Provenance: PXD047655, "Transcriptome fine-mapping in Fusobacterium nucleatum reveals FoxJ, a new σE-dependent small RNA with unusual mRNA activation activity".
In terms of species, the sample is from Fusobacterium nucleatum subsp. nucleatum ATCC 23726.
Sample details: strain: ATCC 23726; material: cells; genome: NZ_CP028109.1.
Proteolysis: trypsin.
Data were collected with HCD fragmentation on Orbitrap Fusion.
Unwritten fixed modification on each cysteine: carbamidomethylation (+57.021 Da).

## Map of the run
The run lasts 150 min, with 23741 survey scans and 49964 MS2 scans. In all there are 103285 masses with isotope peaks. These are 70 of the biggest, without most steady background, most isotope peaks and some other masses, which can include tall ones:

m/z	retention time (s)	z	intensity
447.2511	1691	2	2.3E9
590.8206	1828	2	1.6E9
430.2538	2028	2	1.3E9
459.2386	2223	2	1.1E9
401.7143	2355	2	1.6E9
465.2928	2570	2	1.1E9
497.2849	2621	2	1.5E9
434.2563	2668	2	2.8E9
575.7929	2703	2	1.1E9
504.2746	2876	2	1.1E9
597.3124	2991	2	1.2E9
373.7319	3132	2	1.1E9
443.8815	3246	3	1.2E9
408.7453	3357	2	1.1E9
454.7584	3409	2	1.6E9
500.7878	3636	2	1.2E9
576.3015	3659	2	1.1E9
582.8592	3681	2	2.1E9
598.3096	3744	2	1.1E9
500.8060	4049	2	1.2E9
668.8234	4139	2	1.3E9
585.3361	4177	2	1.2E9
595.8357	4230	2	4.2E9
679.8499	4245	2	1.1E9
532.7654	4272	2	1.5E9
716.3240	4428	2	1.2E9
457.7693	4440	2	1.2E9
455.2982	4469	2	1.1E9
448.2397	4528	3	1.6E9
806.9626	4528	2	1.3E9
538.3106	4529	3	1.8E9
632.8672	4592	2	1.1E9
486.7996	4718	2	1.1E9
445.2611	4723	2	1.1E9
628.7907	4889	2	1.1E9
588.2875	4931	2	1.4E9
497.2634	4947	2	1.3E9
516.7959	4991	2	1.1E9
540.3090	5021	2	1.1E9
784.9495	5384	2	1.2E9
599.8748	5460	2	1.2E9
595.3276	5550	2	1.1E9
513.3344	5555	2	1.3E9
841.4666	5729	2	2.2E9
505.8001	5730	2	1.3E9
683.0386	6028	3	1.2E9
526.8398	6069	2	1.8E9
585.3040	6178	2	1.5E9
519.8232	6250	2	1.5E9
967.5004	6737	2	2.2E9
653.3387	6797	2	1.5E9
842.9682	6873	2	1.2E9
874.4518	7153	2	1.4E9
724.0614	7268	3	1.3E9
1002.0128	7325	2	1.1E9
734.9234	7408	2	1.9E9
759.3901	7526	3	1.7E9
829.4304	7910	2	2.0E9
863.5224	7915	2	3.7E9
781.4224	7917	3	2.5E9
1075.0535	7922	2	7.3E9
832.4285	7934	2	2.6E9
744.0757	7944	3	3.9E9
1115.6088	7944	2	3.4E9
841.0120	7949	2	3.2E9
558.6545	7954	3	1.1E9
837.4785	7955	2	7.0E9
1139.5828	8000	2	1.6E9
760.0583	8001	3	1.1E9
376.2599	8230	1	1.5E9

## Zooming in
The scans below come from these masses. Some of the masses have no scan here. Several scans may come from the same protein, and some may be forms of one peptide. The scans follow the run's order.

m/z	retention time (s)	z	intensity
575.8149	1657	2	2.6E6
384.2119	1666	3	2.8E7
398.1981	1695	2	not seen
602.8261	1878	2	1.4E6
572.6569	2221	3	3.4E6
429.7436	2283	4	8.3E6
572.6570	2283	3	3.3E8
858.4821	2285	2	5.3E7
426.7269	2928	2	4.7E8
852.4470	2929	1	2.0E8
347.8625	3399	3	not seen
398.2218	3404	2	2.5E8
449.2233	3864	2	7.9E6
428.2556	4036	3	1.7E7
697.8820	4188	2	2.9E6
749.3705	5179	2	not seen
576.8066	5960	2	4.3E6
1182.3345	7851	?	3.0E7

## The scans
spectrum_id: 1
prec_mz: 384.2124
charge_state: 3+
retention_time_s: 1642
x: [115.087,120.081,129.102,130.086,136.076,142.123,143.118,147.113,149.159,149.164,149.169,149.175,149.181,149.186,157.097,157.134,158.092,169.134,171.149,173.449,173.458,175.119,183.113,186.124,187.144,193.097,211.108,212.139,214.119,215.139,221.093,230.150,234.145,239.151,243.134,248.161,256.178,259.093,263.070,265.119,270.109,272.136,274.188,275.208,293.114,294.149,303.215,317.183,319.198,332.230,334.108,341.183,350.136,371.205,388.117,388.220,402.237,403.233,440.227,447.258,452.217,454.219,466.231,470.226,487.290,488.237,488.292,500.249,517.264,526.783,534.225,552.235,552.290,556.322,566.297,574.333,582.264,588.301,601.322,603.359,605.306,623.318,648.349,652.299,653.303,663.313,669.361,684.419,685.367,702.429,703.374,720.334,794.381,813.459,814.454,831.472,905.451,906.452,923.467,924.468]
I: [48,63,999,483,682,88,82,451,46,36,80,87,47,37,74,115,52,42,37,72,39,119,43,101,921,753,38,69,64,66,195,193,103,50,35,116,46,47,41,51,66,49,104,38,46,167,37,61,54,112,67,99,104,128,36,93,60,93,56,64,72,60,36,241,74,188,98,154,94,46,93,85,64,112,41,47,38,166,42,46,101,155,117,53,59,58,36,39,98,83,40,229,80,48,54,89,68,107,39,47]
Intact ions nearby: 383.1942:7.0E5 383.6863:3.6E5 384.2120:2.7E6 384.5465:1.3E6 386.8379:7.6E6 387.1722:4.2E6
Fragment annotation:
ion	m/z
a2	129.102
y1-NH3	130.086
immonium Y	136.076
y1	147.113
b2	157.097
y2	275.208
y3	332.230
internal GYE	350.136
internal VRD	371.205
y4	447.258
internal EVRD	500.249
y5	603.359
y6-H2O	684.419
y6	702.429
y7-H2O	813.459
y7	831.472
First choice: VGYEVRDGKK (prob. 99%)

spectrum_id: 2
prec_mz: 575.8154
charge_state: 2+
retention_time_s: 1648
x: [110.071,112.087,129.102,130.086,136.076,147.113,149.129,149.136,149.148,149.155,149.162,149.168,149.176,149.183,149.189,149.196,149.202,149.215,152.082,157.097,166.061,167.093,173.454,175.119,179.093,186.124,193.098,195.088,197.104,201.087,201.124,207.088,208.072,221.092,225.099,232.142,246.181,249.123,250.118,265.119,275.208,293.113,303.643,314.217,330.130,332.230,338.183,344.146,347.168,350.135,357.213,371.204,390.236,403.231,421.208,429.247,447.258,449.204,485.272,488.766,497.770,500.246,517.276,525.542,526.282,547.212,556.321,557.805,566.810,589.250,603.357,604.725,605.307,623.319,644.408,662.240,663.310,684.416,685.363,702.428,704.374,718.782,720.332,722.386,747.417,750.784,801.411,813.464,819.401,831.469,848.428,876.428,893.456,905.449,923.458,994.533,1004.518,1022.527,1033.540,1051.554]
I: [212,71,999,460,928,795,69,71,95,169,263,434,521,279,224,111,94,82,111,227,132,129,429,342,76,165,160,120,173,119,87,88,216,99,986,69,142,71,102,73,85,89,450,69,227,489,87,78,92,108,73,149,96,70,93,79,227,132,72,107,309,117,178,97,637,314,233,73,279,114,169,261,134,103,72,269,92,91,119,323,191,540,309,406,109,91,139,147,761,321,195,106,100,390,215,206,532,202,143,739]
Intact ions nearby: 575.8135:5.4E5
The same neutral mass as scan 1, at another charge and at about the same time. The peaks in common include that scan's b2, y1, y2, y3, y4, y5, y6 and y7.
Fragment annotation:
ion	m/z
immonium R-NH3	112.087
a2	129.102
y1-NH3	130.086
immonium Y	136.076
y1	147.113
b2	157.097
internal GK	186.124
internal GY-CO	193.098
internal GY	221.092
internal YE-CO	265.119
y2	275.208
internal YE	293.113
y3-H2O	314.217
y3	332.230
internal GYE	350.135
internal VRD	371.204
a4	421.208
y4-H2O	429.247
y4	447.258
b4	449.204
y8-H2O^2	488.766
y8^2	497.770
internal EVRD	500.246
y9-H2O^2	517.276
y9^2	526.282
p-H2O^2	566.810
y5	603.357
y6-H2O	684.416
y6	702.428
b6	704.374
y7-H2O	813.464
b7	819.401
y7	831.469
a8	848.428
b8	876.428
y8	994.533
b9	1004.518
y9-H2O	1033.540
y9	1051.554
First choice: VGYEVRDGKK (prob. 99%)

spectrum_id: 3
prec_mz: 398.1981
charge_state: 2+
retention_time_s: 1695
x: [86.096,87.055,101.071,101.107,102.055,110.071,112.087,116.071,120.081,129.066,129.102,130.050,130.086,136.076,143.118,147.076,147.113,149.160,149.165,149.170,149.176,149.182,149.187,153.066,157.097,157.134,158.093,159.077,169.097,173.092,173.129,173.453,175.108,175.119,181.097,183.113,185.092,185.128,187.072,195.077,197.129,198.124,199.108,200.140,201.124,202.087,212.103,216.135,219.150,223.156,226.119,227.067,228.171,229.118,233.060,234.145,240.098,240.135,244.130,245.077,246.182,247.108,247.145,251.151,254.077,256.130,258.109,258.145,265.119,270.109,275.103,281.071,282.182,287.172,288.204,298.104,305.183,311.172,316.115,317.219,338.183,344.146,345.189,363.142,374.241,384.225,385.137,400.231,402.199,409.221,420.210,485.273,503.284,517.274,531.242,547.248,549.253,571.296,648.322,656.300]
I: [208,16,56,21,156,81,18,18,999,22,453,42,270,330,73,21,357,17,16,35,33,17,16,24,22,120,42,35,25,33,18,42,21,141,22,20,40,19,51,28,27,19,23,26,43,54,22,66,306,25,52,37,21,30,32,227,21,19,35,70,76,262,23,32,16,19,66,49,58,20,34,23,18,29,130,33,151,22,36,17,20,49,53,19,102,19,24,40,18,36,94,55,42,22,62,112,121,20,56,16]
Fragment annotation:
ion	m/z
immonium K	101.107
immonium E	102.055
immonium F	120.081
y1-H2O	129.102
y1-NH3	130.086
y1	147.113
y2-H2O	216.135
a2	219.150
y2	234.145
b2	247.145
y3-H2O	287.172
internal EDA-H2O	298.104
y3	305.183
internal EDA	316.115
internal VED	344.146
y4-H2O	402.199
y4	420.210
y5-H2O	531.242
y5	549.253
y6	648.322
First choice: FVEDASK (prob. 95%)

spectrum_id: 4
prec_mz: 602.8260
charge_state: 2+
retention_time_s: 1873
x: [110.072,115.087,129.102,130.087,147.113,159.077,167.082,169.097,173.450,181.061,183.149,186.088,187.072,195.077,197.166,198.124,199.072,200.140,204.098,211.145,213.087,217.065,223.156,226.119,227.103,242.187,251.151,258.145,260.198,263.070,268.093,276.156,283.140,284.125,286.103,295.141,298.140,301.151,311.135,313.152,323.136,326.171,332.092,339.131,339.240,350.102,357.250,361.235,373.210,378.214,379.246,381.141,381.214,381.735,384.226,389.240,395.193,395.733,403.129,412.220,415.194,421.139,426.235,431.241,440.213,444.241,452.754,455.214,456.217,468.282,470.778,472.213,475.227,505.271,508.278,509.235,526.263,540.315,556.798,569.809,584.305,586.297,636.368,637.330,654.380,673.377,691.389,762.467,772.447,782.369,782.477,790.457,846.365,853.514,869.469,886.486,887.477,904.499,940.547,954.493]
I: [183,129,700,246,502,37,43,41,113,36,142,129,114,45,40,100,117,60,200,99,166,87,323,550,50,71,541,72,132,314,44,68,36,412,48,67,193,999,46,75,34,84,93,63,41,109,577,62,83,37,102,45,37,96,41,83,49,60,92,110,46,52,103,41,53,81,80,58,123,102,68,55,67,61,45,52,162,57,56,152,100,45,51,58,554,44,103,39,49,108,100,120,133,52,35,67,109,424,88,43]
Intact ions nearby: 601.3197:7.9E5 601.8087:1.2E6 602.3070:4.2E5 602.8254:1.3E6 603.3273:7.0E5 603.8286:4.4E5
Fragment annotation:
ion	m/z
immonium H	110.072
y2-H2O	186.088
y2-NH3	187.072
y2	204.098
a2	223.156
b2	251.151
y3-H2O	283.140
y3-NH3	284.125
internal PSQ-H2O	295.141
y3	301.151
internal PSQ	313.152
internal LKP	339.240
b3-H2O	361.235
b3	379.246
b7^2	395.733
internal PSQV	412.220
y4	415.194
b8-NH3^2	444.241
b8^2	452.754
internal PSQVN	526.263
b10-NH3^2	556.798
b6-H2O	673.377
b6	691.389
a7	762.467
b7-H2O	772.447
b7	790.457
b8-H2O	886.486
b8-NH3	887.477
b8	904.499
y9	954.493
First choice: HLKPSQVNPQG (prob. 99%)

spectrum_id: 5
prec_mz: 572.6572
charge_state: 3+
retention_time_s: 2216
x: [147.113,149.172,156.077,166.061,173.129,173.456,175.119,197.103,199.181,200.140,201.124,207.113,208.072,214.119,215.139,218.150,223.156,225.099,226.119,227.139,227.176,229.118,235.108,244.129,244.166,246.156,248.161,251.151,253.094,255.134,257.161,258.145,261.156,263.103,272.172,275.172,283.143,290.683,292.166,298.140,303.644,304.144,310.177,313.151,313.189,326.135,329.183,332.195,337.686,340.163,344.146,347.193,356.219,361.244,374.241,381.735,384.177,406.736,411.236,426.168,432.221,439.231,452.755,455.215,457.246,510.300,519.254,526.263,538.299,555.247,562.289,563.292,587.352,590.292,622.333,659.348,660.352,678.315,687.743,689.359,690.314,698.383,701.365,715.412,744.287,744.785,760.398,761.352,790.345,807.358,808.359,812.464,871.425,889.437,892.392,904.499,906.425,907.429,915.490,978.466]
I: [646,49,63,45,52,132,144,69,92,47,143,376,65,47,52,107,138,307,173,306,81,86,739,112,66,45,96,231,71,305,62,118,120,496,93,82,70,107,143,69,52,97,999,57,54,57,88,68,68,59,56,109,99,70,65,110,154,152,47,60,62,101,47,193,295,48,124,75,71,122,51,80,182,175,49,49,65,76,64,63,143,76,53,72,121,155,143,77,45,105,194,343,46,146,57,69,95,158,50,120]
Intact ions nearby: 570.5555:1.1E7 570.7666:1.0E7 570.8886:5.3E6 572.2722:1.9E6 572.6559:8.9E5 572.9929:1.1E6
Relative to scan 4, this peptide measures about 511.31 Da heavier. Recurring here: that scan's b2, b8 and b8^2. Shifted by that mass: that scan's y2 to 715.412 (y7 here), y3 to 812.464 (y8 here).
Fragment annotation:
ion	m/z
y1	147.113
a2	223.156
b2	251.151
y2-H2O	257.161
y2-NH3	258.145
y2	275.172
b6-NH3^2	337.686
y3	374.241
y8^2	406.736
b8^2	452.755
y6	587.352
b12^2	622.333
y7-NH3	698.383
y7	715.412
y8	812.464
b8	904.499
First choice: HLKPSQVNPQGGVVQK (prob. 99%)

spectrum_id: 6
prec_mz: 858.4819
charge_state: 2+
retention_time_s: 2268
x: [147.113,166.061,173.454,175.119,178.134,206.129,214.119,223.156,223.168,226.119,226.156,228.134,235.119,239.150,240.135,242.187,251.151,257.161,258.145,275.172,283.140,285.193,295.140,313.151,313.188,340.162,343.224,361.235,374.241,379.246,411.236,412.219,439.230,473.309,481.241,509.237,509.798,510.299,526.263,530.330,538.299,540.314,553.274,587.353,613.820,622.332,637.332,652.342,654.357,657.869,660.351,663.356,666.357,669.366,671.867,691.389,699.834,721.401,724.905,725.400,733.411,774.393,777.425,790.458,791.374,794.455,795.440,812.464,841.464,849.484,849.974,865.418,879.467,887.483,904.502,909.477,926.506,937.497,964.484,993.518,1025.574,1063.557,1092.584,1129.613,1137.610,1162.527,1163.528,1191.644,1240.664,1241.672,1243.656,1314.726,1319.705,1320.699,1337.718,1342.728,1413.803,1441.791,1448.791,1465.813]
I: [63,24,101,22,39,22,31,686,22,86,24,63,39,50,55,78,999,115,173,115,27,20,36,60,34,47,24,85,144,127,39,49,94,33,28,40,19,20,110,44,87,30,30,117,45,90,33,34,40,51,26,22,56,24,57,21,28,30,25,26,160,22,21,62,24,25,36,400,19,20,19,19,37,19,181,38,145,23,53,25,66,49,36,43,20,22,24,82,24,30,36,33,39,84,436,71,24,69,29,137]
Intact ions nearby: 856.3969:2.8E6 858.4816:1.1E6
The same neutral mass as scan 5, in a different charge state. The peaks in common include scan 5's b2, b8, b12^2, y1, y2, y3, y6 and y8.
Fragment annotation:
ion	m/z
y1	147.113
internal VN	214.119
a2	223.156
internal PQ	226.119
internal KP	226.156
internal QV	228.134
internal LK	242.187
b2	251.151
y2-H2O	257.161
y2-NH3	258.145
y2	275.172
internal PQG	283.140
internal PSQ-H2O	295.140
internal PSQ	313.151
internal KPS	313.188
internal NPQ	340.162
b3-H2O	361.235
y3	374.241
b3	379.246
internal PSQV	412.219
internal QVNP	439.230
y4	473.309
internal PSQVN	526.263
y5	530.330
internal PQGGVV	538.299
y6	587.353
b12-NH3^2	613.820
b12^2	622.332
b13-NH3^2	663.356
y13^2	669.366
b13^2	671.867
b6	691.389
b14^2	721.401
y14^2	733.411
b7	790.458
y8-NH3	795.440
y8	812.464
p-H2O^2	849.484
p-NH3^2	849.974
b8-NH3	887.483
b8	904.502
y9-NH3	909.477
y9	926.506
y10	1025.574
b10	1129.613
y12	1240.664
y12 13C	1241.672
b12	1243.656
a13	1314.726
y13-H2O	1319.705
y13-NH3	1320.699
y13	1337.718
b13	1342.728
a14	1413.803
b14	1441.791
y14-NH3	1448.791
y14	1465.813
First choice: HLKPSQVNPQGGVVQK (prob. 99%)

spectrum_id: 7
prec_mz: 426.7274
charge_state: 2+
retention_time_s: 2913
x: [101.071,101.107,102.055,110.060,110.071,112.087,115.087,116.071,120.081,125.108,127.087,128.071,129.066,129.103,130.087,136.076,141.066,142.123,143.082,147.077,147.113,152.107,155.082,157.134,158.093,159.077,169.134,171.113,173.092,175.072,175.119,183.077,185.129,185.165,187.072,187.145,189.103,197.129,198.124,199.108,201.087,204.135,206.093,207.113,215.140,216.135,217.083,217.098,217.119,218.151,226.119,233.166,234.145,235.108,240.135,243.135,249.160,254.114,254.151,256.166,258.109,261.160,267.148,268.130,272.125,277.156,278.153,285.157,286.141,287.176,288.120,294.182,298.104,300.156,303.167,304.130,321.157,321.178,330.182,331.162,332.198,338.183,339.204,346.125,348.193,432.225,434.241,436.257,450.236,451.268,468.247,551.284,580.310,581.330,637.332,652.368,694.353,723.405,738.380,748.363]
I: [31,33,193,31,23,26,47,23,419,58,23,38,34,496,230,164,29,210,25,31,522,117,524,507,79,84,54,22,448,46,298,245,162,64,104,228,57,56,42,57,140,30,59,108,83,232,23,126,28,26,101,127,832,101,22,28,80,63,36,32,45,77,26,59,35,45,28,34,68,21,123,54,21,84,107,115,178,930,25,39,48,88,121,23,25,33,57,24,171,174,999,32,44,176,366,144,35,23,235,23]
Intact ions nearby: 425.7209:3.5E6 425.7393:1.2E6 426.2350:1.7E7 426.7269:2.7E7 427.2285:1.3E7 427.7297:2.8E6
Fragment annotation:
ion	m/z
immonium K	101.107
a1	102.055
internal AA-CO	115.087
immonium F	120.081
y1-H2O	129.103
y1-NH3	130.087
internal AA	143.082
internal SS-CO	147.077
y1	147.113
internal AI-CO	157.134
a2	173.092
internal SS	175.072
b2-H2O	183.077
internal AI	185.129
b2	201.087
internal FS-CO	207.113
y2-H2O	216.135
internal FS-H2O	217.098
y2-NH3	217.119
internal IF-CO	233.166
y2	234.145
internal FS	235.108
b3-H2O	254.114
internal AAI	256.166
internal IF	261.160
b3	272.125
y3-H2O	303.167
y3	321.178
internal IFS-H2O	330.182
internal AIF	332.198
internal IFS	348.193
y4-H2O	450.236
y4	468.247
y5	581.330
y6	652.368
y7	723.405
First choice: EAAIFSSK (prob. 99%)

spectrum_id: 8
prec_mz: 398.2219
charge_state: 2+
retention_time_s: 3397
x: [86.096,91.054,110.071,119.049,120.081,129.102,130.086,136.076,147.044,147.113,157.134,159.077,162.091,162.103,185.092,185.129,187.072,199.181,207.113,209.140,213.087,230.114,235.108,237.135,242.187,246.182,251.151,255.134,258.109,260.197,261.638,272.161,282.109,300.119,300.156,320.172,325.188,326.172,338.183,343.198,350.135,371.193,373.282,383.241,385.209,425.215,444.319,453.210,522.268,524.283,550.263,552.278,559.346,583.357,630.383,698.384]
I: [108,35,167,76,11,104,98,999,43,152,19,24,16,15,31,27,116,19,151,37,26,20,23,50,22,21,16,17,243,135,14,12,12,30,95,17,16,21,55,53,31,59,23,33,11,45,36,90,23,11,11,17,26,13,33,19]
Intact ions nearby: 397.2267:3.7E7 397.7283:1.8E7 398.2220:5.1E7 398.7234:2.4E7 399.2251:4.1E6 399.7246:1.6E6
Fragment annotation:
ion	m/z
immonium L/I	86.096
immonium H	110.071
y1-H2O	129.102
y1-NH3	130.086
y1	147.113
a2	185.092
b2	213.087
y2	246.182
b3-H2O	282.109
b3	300.119
y3	383.241
a5	522.268
b5	550.263
y5	583.357
y6	698.384
First choice: PDSLHVK (prob. 85%) or anything else (prob. 15%)

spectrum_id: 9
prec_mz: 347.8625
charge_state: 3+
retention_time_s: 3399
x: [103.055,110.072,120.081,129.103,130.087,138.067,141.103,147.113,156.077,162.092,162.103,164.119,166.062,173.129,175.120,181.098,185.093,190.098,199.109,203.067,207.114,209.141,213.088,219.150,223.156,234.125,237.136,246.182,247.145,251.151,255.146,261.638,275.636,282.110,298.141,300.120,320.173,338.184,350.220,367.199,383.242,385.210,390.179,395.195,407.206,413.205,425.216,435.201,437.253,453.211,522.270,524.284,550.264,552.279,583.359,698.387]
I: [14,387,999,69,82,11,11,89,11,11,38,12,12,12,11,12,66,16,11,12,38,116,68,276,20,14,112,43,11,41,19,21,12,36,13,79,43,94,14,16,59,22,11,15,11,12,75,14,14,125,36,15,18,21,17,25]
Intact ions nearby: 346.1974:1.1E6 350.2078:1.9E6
Compared with scan 8, this peptide measures about 246.14 Da heavier. Shared peaks include that scan's y1, y2, y3, y5 and y6.
Fragment annotation:
ion	m/z
immonium H	110.072
immonium F	120.081
y1-H2O	129.103
y1-NH3	130.087
y1	147.113
internal PD-CO	185.093
internal DS	203.067
internal HV-CO	209.141
internal PD	213.088
a2	219.150
internal LH-CO	223.156
internal HV	237.136
y2	246.182
b2	247.145
internal LH	251.151
internal PDS-H2O	282.110
internal PDS	300.120
internal SLH-H2O	320.173
internal SLH	338.184
internal LHV	350.220
y3	383.242
internal PDSL	413.205
internal SLHV	437.253
internal DSLH	453.211
internal PDSLH	550.264
y5	583.359
y6	698.387
First choice: FVPDSLHVK (prob. 99%)

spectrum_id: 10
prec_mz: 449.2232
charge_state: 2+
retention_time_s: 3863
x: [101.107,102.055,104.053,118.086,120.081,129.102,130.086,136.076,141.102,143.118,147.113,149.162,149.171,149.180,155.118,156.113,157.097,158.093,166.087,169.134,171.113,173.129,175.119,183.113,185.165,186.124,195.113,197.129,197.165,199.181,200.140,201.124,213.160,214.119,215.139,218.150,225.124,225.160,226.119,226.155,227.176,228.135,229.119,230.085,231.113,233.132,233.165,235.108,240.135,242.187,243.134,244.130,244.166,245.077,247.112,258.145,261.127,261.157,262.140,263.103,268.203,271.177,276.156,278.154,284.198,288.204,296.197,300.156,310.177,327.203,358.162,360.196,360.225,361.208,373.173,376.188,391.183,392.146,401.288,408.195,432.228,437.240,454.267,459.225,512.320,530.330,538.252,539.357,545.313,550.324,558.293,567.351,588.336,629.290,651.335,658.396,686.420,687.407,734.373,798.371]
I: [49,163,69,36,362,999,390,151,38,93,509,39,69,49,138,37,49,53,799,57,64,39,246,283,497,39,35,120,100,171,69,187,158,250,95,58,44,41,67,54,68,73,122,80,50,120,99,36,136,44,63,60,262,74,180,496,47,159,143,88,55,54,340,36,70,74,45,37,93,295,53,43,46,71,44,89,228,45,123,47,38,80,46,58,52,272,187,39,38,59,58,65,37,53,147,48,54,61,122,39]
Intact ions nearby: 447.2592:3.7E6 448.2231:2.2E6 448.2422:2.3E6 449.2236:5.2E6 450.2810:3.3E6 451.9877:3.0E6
Fragment annotation:
ion	m/z
immonium K	101.107
immonium E	102.055
immonium M	104.053
immonium F	120.081
y1-H2O	129.102
y1-NH3	130.086
y1	147.113
b2-CH4SO	183.113
b2	247.112
y2-H2O	258.145
y2	276.156
b3-CH4SO	296.197
b3	360.196
y3-H2O	373.173
internal LFD	376.188
y3	391.183
internal FDE	392.146
internal M[Oxidation]LF	408.195
y4	538.252
b5-CH4SO	558.293
y5	651.335
y6-CH4SO	734.373
y6	798.371
First choice: VM[Oxidation]LFDEK (prob. 99%)

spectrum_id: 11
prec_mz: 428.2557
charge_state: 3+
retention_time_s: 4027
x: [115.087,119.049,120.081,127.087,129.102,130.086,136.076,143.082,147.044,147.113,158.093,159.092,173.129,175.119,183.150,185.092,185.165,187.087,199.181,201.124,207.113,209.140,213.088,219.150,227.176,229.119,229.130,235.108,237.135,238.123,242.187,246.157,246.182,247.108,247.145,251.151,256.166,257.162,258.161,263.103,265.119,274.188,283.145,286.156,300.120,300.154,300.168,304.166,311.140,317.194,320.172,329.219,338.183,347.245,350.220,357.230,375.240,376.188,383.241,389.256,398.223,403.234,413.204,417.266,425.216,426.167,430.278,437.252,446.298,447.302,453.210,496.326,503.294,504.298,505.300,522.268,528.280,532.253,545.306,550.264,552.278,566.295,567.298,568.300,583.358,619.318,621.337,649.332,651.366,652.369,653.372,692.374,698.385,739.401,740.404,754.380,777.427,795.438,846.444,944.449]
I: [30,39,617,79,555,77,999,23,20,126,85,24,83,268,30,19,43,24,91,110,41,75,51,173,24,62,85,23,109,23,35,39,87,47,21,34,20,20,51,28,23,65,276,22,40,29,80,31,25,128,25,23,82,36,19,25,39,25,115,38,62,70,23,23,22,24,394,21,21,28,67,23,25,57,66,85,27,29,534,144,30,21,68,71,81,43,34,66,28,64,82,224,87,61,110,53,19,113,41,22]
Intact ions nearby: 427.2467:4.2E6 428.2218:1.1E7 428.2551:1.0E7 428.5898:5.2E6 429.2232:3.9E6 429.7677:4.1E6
Against scan 9, this peptide measures about 241.18 Da heavier. Recurring here: that scan's y1, y2, y3, y5 and y6.
Fragment annotation:
ion	m/z
immonium F	120.081
y1-H2O	129.102
y1-NH3	130.086
y1	147.113
b2	242.187
y2	246.182
y3	383.241
b3	389.256
y7^2	398.223
y4	496.326
y5	583.358
y6	698.385
y7-H2O	777.427
y7	795.438
First choice: IKFVPDSLHVK (prob. 99%)

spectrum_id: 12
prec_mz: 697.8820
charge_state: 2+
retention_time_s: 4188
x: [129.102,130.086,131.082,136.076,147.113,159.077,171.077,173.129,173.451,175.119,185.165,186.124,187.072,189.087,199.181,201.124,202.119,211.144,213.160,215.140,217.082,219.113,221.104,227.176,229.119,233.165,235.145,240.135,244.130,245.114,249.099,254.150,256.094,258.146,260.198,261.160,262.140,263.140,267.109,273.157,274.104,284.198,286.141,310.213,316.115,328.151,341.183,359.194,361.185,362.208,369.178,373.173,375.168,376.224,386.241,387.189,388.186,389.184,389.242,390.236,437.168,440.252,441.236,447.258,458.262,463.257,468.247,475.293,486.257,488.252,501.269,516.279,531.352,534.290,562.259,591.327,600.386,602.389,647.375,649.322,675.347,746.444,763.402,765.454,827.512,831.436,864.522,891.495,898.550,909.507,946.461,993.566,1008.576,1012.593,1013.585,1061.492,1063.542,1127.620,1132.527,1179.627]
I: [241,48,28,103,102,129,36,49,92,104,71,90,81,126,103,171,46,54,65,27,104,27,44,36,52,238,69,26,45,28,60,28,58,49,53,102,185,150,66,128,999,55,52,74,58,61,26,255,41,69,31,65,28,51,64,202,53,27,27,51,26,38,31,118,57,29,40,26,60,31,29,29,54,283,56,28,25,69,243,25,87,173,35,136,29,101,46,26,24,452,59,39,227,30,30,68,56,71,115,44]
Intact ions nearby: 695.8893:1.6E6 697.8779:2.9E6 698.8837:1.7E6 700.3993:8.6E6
Fragment annotation:
ion	m/z
y1-H2O	129.102
y1-NH3	130.086
a2	131.082
immonium Y	136.076
y1	147.113
b2	159.077
internal IS-CO	173.129
internal IV-CO	185.165
internal GK	186.124
internal IS	201.124
internal IV	213.160
internal DI	229.119
internal VY-CO	235.145
internal ISG-H2O	240.135
y2-H2O	244.130
y2-NH3	245.114
b3-H2O	256.094
internal ISG	258.146
y2	262.140
internal VY	263.140
internal SGK	273.157
b3	274.104
internal GDI	286.141
a4	359.194
internal VYV	362.208
b4-H2O	369.178
internal IVY	376.224
internal ISGK	386.241
b4	387.189
internal SGKD	388.186
y3	390.236
y4	447.258
a5	458.262
internal YVIS	463.257
b5-H2O	468.247
internal IVYV	475.293
b5	486.257
y5-H2O	516.279
y5	534.290
y6	647.375
b6	649.322
y7	746.444
y8-H2O	891.495
y8	909.507
y9	1008.576
First choice: TGDIVYVISGKDK (prob. 99%)
Probably mixed in: SEGEEVYAGTIIK [z=2] - b2 217.082, y2 260.198, y5 531.352, y6 602.389, y7 765.454, y8 864.522, y9 993.566, y11 1179.627

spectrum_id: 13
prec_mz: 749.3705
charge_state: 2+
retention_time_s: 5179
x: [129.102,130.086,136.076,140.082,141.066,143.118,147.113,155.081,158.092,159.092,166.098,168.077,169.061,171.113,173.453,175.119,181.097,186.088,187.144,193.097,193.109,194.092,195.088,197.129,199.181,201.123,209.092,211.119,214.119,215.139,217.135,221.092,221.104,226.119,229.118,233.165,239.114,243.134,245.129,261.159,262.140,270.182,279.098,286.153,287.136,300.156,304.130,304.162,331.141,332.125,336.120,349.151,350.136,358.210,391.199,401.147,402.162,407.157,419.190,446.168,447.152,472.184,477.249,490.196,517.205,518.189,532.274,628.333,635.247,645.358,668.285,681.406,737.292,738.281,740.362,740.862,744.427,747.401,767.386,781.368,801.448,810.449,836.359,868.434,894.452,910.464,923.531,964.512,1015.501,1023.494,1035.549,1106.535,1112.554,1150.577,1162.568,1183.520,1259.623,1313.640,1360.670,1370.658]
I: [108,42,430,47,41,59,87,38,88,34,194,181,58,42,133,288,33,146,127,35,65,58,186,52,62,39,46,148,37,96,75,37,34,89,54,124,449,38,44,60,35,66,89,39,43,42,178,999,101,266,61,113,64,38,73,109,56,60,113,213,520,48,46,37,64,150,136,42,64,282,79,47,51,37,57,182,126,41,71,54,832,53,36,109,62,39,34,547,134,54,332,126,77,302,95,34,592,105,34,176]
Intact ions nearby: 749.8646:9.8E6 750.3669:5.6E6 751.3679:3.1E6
Fragment annotation: none made
First choice: unidentified
Seems to contain ions of: QGYDAYGVILDER [z=2] - y1 175.119, b2 186.088, y2 304.162, b3 349.151, y3 419.190, y4 532.274, y5 645.358, y6 744.427, y7 801.448, y8 964.512, y9 1035.549, y10 1150.577, y11 1313.640, y12 1370.658

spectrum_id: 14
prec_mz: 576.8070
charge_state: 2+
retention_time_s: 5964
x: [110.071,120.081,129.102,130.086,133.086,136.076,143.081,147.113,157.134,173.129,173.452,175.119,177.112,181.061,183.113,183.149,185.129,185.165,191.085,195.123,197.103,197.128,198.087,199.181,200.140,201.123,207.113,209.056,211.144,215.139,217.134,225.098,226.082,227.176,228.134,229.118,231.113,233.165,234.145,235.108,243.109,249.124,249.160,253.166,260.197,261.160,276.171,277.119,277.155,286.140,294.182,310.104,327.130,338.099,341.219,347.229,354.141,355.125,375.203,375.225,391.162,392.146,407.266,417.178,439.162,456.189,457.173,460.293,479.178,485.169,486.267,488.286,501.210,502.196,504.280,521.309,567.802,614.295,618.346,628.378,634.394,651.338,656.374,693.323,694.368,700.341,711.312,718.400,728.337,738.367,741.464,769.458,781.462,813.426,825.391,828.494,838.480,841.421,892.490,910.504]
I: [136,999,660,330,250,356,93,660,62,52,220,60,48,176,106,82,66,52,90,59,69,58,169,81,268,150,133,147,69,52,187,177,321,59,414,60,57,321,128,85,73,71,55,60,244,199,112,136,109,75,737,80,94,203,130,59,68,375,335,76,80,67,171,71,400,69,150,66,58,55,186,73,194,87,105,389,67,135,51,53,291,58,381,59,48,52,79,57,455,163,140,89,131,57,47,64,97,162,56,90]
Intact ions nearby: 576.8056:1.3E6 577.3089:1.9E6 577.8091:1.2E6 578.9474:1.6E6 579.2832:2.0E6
Fragment annotation:
ion	m/z
immonium F	120.081
y1-H2O	129.102
y1-NH3	130.086
y1	147.113
b2-H2O	225.098
b2-NH3	226.082
b2	243.109
y4^2	261.160
y2-H2O	276.171
y2-NH3	277.155
y2	294.182
internal INI	341.219
b3-H2O	354.141
b3-NH3	355.125
internal FIN	375.203
internal NEF	391.162
y3	407.266
internal FINI	488.286
b4-H2O	501.210
b4-NH3	502.196
y4-NH3	504.280
y4	521.309
p-H2O^2	567.802
b5-H2O	614.295
y5	634.394
b6-H2O	728.337
y6	781.462
b7-H2O	841.421
y7-H2O	892.490
y7	910.504
First choice: QNEFINIFK (prob. 99%)

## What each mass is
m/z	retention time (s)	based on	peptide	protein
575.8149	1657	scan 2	VGYEVRDGKK	rplX
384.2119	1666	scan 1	VGYEVRDGKK	rplX
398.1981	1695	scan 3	FVEDASK	Lipoprotein (D5RC98)
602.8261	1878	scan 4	HLKPSQVNPQG	rplX
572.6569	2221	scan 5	HLKPSQVNPQGGVVQK	rplX
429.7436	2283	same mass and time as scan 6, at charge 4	HLKPSQVNPQGGVVQK	rplX
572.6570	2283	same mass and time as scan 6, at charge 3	HLKPSQVNPQGGVVQK	rplX
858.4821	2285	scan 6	HLKPSQVNPQGGVVQK	rplX
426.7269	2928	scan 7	EAAIFSSK	rplX
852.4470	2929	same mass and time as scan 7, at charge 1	EAAIFSSK	rplX
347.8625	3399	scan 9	FVPDSLHVK	rplX
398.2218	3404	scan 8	PDSLHVK	rplX
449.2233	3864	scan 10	VM[Oxidation]LFDEK	rplX
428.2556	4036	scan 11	IKFVPDSLHVK	rplX
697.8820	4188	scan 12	TGDIVYVISGKDK	rplX
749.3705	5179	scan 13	no label	-
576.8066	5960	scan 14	QNEFINIFK	RecF/RecN/SMC N-terminal domain protein (D5RFU7)
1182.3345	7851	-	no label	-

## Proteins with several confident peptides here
- Scans 1, 2, 4, 5, 6, 7, 8, 9, 10, 11 and 12: 9 peptides of Large ribosomal subunit protein uL24 (rplX, Q8RIG6). These scans cover residues 6-29, 56-86 and 93-102 of its 113 residues.